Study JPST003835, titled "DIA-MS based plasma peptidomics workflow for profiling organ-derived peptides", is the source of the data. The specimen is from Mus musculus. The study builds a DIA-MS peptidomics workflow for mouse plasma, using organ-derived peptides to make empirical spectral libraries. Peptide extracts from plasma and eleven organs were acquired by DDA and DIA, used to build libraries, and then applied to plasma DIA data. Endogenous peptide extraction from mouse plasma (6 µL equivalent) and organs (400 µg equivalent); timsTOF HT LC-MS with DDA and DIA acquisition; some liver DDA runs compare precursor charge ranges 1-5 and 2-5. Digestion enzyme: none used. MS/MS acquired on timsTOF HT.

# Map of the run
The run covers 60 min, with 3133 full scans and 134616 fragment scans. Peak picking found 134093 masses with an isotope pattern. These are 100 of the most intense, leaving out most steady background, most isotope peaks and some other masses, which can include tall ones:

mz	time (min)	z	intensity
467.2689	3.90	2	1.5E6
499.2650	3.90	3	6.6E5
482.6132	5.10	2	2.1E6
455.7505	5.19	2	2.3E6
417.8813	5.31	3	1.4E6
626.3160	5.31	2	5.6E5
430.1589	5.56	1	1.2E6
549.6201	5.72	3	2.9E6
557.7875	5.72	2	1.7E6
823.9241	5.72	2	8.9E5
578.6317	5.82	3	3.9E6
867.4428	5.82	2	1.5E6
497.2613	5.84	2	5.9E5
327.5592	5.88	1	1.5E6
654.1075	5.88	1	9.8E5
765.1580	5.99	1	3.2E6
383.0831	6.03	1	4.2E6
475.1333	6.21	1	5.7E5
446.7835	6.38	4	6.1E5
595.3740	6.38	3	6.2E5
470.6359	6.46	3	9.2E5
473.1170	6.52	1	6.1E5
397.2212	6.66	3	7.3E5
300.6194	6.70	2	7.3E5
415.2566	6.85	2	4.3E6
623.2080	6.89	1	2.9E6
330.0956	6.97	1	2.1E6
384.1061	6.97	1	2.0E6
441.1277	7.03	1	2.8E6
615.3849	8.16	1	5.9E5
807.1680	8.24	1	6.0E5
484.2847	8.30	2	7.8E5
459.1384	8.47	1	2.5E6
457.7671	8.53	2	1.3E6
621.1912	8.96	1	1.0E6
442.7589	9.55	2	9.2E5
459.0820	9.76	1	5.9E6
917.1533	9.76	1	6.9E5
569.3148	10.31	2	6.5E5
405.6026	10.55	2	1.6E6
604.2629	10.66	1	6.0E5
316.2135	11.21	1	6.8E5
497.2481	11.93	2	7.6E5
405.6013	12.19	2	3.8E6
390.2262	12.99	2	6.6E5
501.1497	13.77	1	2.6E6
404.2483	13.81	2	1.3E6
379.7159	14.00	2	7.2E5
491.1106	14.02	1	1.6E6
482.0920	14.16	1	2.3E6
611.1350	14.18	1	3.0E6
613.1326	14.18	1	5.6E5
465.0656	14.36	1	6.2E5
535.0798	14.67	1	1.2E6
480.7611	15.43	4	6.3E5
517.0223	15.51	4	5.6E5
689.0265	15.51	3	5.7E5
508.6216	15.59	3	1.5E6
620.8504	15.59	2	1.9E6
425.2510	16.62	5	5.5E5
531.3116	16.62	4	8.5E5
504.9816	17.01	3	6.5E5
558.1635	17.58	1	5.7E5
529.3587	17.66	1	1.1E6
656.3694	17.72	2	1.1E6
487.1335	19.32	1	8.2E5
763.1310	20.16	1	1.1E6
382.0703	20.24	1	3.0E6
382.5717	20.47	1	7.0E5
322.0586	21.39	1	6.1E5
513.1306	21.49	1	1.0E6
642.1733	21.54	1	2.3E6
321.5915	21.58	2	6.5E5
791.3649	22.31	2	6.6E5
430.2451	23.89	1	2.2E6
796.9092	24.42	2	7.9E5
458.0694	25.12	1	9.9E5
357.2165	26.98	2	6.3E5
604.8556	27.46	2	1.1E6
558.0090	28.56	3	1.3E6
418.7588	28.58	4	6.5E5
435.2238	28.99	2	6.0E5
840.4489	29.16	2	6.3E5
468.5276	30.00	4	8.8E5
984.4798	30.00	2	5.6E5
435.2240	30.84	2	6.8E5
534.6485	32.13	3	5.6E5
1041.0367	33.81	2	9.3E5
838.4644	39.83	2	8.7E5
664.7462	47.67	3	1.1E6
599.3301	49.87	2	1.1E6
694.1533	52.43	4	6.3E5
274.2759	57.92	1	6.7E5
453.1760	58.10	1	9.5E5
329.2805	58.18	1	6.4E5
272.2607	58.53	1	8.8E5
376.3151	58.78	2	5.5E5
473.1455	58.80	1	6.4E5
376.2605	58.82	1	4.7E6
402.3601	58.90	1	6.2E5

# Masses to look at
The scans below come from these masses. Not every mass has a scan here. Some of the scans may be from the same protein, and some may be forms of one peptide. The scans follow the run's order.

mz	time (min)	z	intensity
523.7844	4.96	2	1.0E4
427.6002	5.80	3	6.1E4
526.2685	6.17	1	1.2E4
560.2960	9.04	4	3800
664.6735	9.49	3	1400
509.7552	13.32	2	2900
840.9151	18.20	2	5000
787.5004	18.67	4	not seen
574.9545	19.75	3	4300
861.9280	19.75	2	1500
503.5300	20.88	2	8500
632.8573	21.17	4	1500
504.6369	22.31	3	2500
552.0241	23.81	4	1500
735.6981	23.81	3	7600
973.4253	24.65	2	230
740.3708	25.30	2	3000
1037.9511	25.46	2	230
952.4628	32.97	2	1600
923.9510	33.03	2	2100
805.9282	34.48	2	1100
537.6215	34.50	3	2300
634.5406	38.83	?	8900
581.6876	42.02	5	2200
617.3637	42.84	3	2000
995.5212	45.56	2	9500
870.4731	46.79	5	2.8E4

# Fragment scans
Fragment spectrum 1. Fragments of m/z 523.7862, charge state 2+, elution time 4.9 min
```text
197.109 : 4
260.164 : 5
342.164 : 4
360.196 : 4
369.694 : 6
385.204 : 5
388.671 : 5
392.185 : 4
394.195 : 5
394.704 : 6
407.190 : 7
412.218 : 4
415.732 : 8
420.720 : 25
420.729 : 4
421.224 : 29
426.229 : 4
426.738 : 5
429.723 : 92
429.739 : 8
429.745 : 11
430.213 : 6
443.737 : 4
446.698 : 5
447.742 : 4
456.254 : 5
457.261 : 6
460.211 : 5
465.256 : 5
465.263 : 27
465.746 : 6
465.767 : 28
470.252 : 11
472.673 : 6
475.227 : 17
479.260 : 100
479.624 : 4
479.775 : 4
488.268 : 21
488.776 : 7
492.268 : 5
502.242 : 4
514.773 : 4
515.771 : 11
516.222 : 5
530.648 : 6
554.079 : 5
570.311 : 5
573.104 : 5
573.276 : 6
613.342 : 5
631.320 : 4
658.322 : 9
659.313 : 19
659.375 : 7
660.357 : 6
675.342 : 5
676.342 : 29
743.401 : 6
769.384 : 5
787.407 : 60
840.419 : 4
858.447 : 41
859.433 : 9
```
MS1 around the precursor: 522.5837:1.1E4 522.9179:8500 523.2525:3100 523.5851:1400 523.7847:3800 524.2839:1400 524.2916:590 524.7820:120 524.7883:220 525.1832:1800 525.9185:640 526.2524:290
Shortlist:
  SSGRSPSKAVA 99%
Ions assigned:
260.16: y3
659.38: y7
475.23: b5
659.31: b7
787.41: b8
858.45: b9
429.72: b9^2
479.26: b10^2
385.20: b8-H2O^2
420.72: b9-H2O^2
470.25: b10-H2O^2
631.32: a7

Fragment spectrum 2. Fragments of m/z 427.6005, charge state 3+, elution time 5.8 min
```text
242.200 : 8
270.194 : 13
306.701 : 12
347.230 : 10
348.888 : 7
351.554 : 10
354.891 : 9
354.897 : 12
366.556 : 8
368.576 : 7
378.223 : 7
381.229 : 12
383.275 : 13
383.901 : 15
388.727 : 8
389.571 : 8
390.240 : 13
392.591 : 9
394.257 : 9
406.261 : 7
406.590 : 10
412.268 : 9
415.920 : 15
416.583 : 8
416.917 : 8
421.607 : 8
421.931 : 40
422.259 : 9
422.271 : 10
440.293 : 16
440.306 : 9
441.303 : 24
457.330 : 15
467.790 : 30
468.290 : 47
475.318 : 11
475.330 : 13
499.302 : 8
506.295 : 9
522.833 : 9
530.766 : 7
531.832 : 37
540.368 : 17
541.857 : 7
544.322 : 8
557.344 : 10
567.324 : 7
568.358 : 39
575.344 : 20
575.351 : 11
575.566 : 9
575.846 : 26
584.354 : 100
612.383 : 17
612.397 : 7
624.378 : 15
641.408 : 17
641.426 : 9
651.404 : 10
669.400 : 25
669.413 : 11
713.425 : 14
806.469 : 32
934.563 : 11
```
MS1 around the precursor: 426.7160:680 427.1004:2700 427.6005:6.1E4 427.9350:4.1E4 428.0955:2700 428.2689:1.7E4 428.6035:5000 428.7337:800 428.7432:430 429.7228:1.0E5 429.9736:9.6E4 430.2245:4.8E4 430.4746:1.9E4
Shortlist:
  RILGQTHKKSL 99%
Ions assigned:
347.23: y3
475.33: y4
612.38: y5
306.70: y5^2
713.43: y6
506.30: y9^2
270.19: b2
383.28: b3
440.29: b4
568.36: b5
669.40: b6
806.47: b7
934.56: b8
467.79: b8^2
531.83: b9^2
575.34: b10^2
651.40: b6-H2O
522.83: b9-H2O^2
242.20: a2
641.41: a6
421.93: prec-NH3^3
394.26: HKK internal
575.85: b10^2 M+1

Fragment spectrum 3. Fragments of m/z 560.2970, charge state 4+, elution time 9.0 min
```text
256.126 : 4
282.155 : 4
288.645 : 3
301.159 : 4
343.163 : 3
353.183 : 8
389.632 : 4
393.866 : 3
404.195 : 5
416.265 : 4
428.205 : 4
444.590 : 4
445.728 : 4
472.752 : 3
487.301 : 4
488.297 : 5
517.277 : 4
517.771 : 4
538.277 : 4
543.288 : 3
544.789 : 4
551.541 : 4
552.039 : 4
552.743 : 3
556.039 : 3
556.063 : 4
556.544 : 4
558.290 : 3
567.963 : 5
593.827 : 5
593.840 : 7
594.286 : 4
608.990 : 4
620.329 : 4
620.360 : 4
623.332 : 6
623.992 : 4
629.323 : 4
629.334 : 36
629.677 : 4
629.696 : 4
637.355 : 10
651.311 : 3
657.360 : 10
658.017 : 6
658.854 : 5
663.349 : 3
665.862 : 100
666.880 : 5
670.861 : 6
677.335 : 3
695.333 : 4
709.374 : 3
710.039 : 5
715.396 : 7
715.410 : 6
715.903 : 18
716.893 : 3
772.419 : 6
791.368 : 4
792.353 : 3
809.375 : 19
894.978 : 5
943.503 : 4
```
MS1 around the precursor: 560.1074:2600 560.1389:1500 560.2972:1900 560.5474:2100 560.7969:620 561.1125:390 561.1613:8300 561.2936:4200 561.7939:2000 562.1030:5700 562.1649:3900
Shortlist:
  PGPTPSGTNVGSSGRSPSKAVAAR 90%
Ions assigned:
416.27: y4
487.30: y5
593.84: y12^2
637.36: y13^2
665.86: y14^2
715.40: y15^2
772.42: y16^2
567.96: y18^3
894.98: y19^2
943.50: y20^2
629.33: y20^3
353.18: b4
594.29: b7
695.33: b8
809.38: b9
657.36: y14-NH3^2
677.34: b8-H2O
791.37: b9-H2O
792.35: b9-NH3
556.04: prec-NH3^4
343.16: TPSG internal

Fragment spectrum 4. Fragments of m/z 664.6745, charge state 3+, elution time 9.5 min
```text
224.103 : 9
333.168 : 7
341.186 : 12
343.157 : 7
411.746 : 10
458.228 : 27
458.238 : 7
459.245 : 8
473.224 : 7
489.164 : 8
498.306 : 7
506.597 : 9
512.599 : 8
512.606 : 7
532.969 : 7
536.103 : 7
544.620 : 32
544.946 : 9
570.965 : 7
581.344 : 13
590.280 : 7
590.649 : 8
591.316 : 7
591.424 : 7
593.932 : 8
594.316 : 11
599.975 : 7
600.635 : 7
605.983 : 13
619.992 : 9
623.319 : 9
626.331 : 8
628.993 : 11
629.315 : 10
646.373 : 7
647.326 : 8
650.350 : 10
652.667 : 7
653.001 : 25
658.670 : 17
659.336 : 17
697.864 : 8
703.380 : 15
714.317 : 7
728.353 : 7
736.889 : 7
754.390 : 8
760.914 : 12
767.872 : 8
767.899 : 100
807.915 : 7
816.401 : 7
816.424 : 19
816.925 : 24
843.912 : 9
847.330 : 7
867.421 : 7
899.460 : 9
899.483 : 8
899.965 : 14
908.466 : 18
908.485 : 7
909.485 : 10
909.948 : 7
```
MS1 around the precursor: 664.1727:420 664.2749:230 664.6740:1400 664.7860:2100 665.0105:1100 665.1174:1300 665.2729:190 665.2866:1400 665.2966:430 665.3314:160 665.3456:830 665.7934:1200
Shortlist:
  AAVQKPVQPKQDDEPPSSA 90%
Ions assigned:
458.23: y5
498.31: b5
411.75: b8^2
703.38: b13^2
767.90: b14^2
816.42: b15^2
908.47: b17^2
343.16: y4-H2O
867.42: y16-NH3^2
807.92: b15-NH3^2
899.46: b17-H2O^2
899.97: b17-NH3^2
658.67: prec-H2O^3
816.93: b15^2 M+1

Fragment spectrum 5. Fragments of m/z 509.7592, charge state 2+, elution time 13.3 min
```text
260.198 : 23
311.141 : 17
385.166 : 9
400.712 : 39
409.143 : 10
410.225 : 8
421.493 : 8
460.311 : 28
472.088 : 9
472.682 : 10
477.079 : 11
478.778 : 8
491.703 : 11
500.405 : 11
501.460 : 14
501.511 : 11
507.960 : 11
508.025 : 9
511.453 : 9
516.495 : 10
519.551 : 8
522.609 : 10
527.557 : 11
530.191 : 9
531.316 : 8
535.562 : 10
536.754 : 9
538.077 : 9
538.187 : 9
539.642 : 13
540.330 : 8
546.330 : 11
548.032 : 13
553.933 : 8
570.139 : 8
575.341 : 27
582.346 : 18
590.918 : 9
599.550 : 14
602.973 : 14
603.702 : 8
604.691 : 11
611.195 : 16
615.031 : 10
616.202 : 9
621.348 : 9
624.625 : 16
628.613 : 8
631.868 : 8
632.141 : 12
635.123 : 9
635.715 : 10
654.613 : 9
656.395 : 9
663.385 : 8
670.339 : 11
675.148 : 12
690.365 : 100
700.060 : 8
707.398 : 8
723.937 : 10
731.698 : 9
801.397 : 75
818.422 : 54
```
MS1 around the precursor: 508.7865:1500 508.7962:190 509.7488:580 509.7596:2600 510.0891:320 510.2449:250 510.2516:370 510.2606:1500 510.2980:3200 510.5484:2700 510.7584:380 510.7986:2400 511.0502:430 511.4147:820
Shortlist:
  EAQDDSILK 99%
Ions assigned:
260.20: y2
460.31: y4
575.34: y5
690.37: y6
818.42: y7
801.40: y7-NH3
400.71: y7-H2O^2

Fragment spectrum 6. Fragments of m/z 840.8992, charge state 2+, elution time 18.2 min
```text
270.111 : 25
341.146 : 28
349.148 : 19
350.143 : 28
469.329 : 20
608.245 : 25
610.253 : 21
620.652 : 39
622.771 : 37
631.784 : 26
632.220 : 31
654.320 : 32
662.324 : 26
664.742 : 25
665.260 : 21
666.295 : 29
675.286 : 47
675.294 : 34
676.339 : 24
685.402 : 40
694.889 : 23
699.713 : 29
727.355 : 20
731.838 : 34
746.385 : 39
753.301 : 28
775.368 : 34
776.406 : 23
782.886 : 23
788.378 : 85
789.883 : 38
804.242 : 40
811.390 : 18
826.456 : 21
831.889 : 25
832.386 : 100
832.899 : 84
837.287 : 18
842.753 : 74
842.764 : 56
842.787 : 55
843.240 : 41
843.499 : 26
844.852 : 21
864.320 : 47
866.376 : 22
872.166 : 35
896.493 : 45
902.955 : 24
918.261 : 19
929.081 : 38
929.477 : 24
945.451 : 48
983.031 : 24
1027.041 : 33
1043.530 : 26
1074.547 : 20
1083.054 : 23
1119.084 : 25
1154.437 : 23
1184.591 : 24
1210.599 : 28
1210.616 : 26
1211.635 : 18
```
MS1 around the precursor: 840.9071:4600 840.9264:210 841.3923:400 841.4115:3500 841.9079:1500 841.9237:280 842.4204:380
Shortlist:
  (+42.01)-ANENHGSPREGASLLS 99%
Ions assigned:
676.34: y7
1210.62: y12
727.36: y14^2
608.25: b5
665.26: b6
631.78: b12^2
675.29: b13^2
731.84: b14^2
788.38: b15^2
654.32: y13-NH3^2
775.37: y15-H2O^2
622.77: b12-H2O^2
666.30: b13-H2O^2
831.89: prec-H2O^2
832.39: prec-NH3^2

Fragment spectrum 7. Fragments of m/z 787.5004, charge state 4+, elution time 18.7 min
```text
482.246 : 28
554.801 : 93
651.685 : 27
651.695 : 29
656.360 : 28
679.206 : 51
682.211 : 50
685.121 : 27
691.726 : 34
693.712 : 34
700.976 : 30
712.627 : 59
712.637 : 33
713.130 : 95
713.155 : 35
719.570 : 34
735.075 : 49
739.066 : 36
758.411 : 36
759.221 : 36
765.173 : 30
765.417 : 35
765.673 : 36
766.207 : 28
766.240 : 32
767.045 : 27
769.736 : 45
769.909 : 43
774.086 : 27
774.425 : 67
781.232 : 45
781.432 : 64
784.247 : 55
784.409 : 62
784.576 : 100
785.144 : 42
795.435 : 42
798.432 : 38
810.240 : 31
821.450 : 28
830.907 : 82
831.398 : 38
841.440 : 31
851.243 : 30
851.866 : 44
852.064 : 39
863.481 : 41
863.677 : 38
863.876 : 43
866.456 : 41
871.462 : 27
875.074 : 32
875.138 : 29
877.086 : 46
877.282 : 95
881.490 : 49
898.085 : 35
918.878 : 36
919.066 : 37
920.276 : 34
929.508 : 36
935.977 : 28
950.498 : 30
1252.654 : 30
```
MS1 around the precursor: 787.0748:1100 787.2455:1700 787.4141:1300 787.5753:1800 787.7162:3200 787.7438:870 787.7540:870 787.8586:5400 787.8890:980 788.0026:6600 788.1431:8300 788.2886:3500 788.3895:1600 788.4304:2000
Shortlist: unidentified

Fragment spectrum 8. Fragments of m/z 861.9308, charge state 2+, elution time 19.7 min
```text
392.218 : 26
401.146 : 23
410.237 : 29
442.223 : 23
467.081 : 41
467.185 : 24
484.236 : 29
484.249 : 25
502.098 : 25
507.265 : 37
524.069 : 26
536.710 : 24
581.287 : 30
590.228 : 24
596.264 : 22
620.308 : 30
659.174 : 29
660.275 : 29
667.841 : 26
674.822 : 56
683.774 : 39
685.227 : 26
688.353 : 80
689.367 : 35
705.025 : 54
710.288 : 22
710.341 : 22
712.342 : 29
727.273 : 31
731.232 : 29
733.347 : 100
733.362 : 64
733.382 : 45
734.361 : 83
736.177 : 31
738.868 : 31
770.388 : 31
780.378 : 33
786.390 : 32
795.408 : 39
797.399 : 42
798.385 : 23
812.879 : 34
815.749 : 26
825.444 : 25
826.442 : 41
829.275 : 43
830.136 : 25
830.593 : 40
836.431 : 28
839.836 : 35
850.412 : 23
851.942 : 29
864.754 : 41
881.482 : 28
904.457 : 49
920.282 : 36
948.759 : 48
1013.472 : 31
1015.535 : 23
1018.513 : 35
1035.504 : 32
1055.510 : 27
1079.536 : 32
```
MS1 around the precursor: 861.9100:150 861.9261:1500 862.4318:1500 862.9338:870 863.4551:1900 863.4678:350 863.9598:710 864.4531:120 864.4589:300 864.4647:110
Shortlist:
  KEPEPEPEVPDTKLD 98%
Ions assigned:
688.35: y6
507.27: y9^2
620.31: y11^2
733.36: y13^2
484.24: b4
581.29: b5
710.34: b6
1035.50: b9
674.82: b12^2
738.87: b13^2
795.41: b14^2
770.39: y7-NH3
786.39: b14-H2O^2

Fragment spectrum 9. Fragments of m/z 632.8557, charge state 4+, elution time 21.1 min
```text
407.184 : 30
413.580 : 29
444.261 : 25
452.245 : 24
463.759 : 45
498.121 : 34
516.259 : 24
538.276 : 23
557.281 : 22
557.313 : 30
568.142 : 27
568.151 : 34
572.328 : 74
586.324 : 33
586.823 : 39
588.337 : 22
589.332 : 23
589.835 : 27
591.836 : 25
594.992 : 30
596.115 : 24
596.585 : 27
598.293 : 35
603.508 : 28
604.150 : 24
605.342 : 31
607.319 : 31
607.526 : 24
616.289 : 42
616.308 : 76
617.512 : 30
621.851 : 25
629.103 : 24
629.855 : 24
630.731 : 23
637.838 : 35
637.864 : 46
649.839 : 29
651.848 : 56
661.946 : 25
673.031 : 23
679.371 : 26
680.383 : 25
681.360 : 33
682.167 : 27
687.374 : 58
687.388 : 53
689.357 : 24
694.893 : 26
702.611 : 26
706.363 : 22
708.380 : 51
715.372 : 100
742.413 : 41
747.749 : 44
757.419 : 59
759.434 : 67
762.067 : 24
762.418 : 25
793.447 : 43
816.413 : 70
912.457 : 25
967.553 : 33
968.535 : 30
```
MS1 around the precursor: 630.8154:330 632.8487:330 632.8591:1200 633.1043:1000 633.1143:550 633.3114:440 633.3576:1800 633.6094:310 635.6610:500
Shortlist:
  RSAAETVTKGGIMLPEKSQGKVLQ 90%
Ions assigned:
759.43: y7
444.26: y8^2
557.31: y10^2
679.37: y12^2
605.34: y17^3
762.42: y22^3
616.31: b6
715.37: b7
816.41: b8
586.32: b12^2
651.85: b13^2
708.38: b14^2
681.36: b20^3
742.41: y7-NH3
598.29: b6-H2O
463.76: b9-H2O^2
687.37: a7
586.82: b12^2 M+1

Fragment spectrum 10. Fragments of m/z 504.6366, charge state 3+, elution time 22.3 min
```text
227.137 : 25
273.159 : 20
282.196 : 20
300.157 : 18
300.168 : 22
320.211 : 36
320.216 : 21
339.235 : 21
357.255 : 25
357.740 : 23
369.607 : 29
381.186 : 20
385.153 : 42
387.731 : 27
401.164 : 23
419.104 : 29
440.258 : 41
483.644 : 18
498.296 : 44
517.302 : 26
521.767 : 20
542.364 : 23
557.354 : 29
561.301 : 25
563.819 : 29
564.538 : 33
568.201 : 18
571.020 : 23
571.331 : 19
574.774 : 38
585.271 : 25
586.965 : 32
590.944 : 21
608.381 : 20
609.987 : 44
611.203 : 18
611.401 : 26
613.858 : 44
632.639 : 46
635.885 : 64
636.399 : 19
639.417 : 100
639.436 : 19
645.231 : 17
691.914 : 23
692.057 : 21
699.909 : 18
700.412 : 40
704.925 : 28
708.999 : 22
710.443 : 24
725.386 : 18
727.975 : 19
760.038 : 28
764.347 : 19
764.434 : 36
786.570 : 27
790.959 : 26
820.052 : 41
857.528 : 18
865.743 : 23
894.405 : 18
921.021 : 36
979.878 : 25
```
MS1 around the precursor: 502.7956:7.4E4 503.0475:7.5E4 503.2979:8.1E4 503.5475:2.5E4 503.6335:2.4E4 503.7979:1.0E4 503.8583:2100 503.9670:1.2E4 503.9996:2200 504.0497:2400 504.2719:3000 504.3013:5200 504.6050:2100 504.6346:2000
Shortlist:
  IQGLKDFAPGKPLK 99%
Ions assigned:
357.26: y3
542.36: y5
639.42: y6
320.21: y6^2
710.44: y7
857.53: y8
635.89: y12^2
699.91: y13^2

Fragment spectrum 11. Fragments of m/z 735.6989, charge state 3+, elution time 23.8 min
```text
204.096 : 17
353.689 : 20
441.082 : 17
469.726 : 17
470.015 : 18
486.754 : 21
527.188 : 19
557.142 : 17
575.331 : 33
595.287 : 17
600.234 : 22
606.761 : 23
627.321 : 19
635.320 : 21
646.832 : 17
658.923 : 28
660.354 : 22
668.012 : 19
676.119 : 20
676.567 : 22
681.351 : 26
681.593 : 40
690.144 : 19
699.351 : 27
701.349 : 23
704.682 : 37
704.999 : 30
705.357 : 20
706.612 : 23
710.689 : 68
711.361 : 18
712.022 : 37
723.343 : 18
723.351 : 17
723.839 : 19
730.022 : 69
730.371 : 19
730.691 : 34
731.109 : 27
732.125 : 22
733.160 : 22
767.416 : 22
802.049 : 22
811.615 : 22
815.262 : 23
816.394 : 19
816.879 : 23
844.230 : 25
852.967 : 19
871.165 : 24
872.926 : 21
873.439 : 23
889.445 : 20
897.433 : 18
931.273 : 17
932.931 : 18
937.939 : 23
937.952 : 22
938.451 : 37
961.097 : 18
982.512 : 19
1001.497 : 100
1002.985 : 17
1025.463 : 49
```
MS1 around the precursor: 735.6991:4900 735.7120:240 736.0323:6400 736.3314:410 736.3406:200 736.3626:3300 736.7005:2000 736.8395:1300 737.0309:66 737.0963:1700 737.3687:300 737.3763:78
Shortlist:
  YTGARNYAGAYKEWLEKQG 90%
Ions assigned:
204.10: y2
889.45: y7
897.43: b8
1025.46: b10
723.34: b13^2
816.39: b14^2
872.93: b15^2
1001.50: b17^2
681.35: y12-H2O^2
730.02: prec-NH3^3
723.84: b13^2 M+1

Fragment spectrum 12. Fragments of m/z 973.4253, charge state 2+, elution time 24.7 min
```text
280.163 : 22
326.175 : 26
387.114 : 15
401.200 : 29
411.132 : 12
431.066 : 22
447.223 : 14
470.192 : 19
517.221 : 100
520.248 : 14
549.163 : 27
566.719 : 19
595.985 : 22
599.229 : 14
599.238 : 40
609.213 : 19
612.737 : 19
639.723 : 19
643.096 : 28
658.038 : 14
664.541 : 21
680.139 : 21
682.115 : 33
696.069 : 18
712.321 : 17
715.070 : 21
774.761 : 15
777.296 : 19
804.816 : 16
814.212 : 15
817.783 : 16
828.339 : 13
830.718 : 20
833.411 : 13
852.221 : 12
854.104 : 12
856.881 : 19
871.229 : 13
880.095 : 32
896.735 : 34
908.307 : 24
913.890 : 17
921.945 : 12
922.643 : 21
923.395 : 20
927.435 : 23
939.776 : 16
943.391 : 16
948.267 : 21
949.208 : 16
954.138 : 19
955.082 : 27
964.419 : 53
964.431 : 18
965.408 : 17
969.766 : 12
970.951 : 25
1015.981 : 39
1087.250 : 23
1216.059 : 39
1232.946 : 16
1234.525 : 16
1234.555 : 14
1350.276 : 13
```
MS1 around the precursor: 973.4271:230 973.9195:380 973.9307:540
Shortlist:
  APDADELPRSDFDPGQDT 90%
Ions assigned:
517.22: y5
1234.53: y11
470.19: b5
599.23: b6
712.32: b7
913.89: b17^2
964.42: prec-H2O^2

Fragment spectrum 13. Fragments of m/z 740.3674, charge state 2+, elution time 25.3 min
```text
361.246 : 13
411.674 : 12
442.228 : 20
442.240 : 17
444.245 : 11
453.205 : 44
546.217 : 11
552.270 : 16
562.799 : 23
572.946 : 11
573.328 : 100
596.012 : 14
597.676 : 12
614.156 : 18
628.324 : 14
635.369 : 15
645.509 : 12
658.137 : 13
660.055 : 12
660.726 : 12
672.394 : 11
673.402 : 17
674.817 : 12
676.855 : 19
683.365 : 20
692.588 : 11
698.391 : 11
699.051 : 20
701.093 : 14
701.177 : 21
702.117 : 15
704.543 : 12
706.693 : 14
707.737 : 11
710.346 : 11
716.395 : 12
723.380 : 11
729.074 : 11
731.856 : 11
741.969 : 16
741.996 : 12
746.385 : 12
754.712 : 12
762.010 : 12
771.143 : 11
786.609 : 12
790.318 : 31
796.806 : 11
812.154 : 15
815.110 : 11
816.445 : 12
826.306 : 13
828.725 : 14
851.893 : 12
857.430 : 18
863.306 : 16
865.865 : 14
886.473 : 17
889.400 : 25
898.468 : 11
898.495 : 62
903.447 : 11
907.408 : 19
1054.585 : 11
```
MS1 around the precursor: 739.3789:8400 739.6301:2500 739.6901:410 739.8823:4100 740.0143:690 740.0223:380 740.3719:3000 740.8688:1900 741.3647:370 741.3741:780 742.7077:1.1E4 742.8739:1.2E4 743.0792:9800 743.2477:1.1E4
Shortlist:
  EPEPEPEVPDTKL 99%
Ions assigned:
361.25: y3
573.33: y5
672.39: y6
898.50: y8
562.80: y10^2
453.21: b4
907.41: b8
674.82: b12^2
790.32: b7-H2O
889.40: b8-H2O
731.86: prec-NH3^2
552.27: PEPEV internal

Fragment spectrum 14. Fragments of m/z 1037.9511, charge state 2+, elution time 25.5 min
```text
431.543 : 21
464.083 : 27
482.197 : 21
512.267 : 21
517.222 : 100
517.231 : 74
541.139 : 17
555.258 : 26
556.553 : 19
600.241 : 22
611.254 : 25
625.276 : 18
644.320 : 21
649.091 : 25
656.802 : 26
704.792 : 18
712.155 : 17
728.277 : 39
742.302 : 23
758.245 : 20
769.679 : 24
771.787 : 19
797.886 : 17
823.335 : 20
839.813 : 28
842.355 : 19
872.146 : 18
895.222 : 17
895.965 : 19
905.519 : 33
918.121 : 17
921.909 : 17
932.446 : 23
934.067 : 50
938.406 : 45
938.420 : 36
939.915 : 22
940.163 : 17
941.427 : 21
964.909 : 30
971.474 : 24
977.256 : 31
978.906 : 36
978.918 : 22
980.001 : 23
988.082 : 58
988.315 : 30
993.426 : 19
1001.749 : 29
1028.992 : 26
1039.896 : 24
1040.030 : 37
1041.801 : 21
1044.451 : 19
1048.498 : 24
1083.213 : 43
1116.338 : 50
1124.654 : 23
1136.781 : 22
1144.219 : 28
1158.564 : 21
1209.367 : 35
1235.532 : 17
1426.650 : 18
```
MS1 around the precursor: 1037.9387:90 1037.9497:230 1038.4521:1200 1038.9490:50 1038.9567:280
Shortlist:
  EAPDADELPRSDFDPGQDT 60%
Ions assigned:
517.22: y5
728.28: b7
938.41: b9
964.91: y18-NH3^2
823.34: b8-H2O

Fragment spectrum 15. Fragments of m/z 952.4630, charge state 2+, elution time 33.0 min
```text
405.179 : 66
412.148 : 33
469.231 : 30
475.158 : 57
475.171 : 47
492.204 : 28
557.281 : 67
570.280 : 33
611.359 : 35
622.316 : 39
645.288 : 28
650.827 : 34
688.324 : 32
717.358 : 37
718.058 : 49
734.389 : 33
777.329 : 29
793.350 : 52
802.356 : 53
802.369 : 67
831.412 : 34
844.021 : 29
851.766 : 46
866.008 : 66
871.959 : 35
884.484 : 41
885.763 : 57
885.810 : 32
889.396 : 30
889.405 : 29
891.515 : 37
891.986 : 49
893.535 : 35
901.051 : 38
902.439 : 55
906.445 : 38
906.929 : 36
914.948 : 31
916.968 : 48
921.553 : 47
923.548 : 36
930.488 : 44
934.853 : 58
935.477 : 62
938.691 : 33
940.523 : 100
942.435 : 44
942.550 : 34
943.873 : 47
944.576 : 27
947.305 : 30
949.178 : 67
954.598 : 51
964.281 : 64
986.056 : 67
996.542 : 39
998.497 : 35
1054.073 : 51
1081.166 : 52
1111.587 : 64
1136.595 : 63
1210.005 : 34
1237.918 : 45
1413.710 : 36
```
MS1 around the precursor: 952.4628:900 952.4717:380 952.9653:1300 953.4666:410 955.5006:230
Shortlist:
  (+42.01)-STARTENPVIMGLSSQNG 90%
Ions assigned:
405.18: y4
492.20: y5
793.35: y8
906.45: y9
688.32: b6
802.37: b7
998.50: b9
1111.59: b10
914.95: b17^2
475.17: y5-NH3
645.29: y7-NH3
889.41: y9-NH3

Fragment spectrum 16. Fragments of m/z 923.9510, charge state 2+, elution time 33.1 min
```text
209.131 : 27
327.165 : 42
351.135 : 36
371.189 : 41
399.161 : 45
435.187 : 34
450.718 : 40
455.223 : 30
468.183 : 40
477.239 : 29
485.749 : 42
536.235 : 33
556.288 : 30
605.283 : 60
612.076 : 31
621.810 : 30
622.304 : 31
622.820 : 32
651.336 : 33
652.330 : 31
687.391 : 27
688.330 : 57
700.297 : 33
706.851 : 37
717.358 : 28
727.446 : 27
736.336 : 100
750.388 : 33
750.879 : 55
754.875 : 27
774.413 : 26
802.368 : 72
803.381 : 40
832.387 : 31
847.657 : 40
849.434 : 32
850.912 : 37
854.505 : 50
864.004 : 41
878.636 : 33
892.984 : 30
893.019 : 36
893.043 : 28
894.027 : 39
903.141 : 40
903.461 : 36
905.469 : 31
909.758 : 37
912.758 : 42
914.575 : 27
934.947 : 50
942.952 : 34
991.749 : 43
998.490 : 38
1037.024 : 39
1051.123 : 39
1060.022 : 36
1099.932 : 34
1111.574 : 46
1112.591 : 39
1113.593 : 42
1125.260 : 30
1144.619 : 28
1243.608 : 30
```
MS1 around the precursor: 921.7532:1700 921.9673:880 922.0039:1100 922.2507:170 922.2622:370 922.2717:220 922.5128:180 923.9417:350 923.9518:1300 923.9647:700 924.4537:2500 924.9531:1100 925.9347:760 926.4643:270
Against scan 15, this peptide measures about 57.02 Da lighter. The peaks in common include that scan's b6, b7, b9 and b10. Shifted by that mass: scan 15's y5 to 435.19 (y4 here), y8 to 736.34 (y7 here).
Shortlist:
  (+42.01)-STARTENPVIMGLSSQN 90%
Ions assigned:
435.19: y4
605.28: y6
736.34: y7
688.33: b6
802.37: b7
998.49: b9
1111.57: b10
556.29: b10^2
621.81: b11^2
706.85: b13^2
750.39: b14^2
832.39: y8-NH3
850.91: y16-NH3^2

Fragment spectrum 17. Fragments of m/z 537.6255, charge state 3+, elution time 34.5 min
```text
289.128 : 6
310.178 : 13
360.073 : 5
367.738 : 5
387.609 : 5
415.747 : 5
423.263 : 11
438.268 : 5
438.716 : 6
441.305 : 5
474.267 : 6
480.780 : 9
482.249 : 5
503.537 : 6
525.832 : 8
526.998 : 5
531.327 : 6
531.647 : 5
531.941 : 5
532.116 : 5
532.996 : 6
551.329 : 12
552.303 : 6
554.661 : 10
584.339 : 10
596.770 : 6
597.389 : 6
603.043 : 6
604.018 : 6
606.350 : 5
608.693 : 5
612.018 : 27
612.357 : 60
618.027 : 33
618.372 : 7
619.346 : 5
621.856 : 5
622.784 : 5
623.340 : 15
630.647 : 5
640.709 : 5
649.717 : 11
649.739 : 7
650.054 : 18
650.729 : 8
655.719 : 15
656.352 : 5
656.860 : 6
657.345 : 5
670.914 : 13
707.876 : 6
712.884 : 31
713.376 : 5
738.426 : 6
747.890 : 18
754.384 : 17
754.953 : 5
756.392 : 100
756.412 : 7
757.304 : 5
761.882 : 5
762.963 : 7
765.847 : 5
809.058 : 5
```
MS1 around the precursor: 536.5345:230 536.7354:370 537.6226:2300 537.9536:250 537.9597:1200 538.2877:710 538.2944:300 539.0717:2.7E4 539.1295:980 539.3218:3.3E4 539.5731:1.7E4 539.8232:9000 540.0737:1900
Shortlist:
  VSNSVKEIMAEIYK 99%
Ions assigned:
310.18: y2
423.26: y3
552.30: y4
623.34: y5
754.38: y6
712.88: y12^2
756.39: y13^2
747.89: y13-NH3^2
531.94: prec-NH3^3

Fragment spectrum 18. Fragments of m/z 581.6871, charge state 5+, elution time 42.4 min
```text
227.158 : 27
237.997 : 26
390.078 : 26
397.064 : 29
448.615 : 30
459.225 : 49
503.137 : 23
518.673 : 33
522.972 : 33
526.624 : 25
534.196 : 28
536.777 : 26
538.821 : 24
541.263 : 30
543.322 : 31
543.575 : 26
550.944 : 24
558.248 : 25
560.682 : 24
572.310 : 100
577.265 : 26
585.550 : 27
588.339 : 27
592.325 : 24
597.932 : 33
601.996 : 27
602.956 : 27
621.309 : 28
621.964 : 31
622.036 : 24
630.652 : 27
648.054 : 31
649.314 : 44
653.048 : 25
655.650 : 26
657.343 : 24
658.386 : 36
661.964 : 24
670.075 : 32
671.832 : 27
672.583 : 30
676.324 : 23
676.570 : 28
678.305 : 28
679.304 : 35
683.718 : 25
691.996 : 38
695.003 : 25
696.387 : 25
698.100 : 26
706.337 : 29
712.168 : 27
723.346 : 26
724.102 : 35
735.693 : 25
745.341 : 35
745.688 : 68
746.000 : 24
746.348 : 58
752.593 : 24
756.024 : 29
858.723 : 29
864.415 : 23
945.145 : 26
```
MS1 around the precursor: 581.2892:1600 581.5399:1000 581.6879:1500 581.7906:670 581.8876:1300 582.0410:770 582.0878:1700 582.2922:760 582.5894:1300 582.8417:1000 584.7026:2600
Shortlist: no peptide assigned

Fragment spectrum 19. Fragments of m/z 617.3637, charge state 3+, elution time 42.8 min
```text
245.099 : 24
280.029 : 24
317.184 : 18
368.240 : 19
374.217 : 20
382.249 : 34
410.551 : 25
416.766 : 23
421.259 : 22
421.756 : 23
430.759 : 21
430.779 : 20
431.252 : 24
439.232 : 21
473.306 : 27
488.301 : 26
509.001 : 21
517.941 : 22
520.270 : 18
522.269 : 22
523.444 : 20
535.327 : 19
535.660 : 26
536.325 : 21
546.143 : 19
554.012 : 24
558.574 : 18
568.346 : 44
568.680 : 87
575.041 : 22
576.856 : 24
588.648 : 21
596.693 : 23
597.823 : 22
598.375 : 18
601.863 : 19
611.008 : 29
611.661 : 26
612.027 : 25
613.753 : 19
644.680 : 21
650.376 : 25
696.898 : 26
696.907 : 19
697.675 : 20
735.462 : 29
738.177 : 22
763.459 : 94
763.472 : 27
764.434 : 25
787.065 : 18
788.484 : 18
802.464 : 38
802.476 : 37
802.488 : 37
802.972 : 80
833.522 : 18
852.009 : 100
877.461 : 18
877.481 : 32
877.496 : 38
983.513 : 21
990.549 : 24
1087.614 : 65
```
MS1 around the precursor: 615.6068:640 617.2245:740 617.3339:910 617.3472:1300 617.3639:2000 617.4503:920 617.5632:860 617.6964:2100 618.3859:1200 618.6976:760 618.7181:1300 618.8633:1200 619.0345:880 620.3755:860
Shortlist:
  AFRKFLPLFDRVLVE 90%
Ions assigned:
877.48: y7
1087.61: y9
650.38: b5
763.46: b6
430.76: b7^2
802.48: b13^2
852.01: b14^2
421.76: b7-H2O^2
735.46: a6

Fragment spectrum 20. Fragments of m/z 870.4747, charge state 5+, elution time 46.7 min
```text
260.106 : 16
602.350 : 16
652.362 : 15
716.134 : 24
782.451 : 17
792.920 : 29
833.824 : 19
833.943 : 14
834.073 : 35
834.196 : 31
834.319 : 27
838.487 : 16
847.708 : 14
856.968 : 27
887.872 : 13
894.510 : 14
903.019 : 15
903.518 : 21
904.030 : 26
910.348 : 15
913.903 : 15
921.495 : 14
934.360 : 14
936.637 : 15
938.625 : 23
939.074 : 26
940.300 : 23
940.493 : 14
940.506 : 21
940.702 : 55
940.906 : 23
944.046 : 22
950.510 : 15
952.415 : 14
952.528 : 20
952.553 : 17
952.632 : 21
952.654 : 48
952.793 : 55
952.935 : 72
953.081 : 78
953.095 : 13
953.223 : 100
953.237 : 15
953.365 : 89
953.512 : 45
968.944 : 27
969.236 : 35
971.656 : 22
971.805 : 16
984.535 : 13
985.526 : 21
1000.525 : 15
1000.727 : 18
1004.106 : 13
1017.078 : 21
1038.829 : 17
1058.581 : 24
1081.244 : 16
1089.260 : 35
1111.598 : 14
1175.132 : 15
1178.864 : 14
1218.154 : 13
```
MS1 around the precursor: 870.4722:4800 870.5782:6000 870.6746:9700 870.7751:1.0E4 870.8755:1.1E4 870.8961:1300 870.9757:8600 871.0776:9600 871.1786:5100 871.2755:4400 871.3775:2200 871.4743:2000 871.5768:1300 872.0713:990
Shortlist: none found

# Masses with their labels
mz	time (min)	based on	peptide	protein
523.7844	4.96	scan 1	SSGRSPSKAVA	Sec61b
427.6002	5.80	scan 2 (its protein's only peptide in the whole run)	RILGQTHKKSL	G6pc1 (rests on one peptide)
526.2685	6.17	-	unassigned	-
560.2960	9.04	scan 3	PGPTPSGTNVGSSGRSPSKAVAAR	Sec61b
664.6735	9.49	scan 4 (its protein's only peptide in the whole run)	AAVQKPVQPKQDDEPPSSA	Mrps15 (rests on one peptide)
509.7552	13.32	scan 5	EAQDDSILK	Atp5me
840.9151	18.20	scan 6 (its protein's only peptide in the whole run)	(+42.01)-ANENHGSPREGASLLS	Pcif1 (rests on one peptide)
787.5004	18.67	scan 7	unassigned	-
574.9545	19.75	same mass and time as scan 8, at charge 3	KEPEPEPEVPDTKLD	Mrps5
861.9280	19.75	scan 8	KEPEPEPEVPDTKLD	Mrps5
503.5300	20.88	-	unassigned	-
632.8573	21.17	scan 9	RSAAETVTKGGIMLPEKSQGKVLQ	Hspe1
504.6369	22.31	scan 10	IQGLKDFAPGKPLK	Aco2
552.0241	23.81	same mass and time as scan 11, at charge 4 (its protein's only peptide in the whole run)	YTGARNYAGAYKEWLEKQG	Tstd1 (rests on one peptide)
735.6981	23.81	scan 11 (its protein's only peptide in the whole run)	YTGARNYAGAYKEWLEKQG	Tstd1 (rests on one peptide)
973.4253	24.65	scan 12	APDADELPRSDFDPGQDT	Aco2
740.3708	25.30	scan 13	EPEPEPEVPDTKL	Mrps5
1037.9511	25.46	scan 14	EAPDADELPRSDFDPGQDT (uncertain)	Aco2, if the peptide is right
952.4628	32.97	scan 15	(+42.01)-STARTENPVIMGLSSQNG	Ddx6
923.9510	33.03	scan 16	(+42.01)-STARTENPVIMGLSSQN	Ddx6
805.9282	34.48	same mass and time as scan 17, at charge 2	VSNSVKEIMAEIYK	Ctsb
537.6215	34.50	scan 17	VSNSVKEIMAEIYK	Ctsb
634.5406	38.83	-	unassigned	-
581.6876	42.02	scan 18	unassigned	-
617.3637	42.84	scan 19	AFRKFLPLFDRVLVE	Hspe1
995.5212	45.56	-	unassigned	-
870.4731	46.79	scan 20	unassigned	-

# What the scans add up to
- Scans 1 and 3: 2 peptides of Protein transport protein Sec61 subunit beta (Sec61b, Q9CQS8). These scans cover residues 2-25 of its 96 residues.
- Scans 8 and 13: 2 peptides of Small ribosomal subunit protein uS5m (Mrps5, Q99N87). These scans cover residues 395-409 of its 432 residues.
- Scans 9 and 19: 2 peptides of 10 kDa heat shock protein, mitochondrial (Hspe1, Q64433). These scans cover residues 5-43 of its 102 residues.
- Scans 10 and 12: 2 peptides of Aconitate hydratase, mitochondrial (Aco2, Q99KI0). These scans cover residues 526-543 and 726-739 of its 780 residues. Scan 14 may belong here too.
- Scans 15 and 16: 2 peptides of Probable ATP-dependent RNA helicase DDX6 (Ddx6, P54823). These scans cover residues 2-19 of its 483 residues.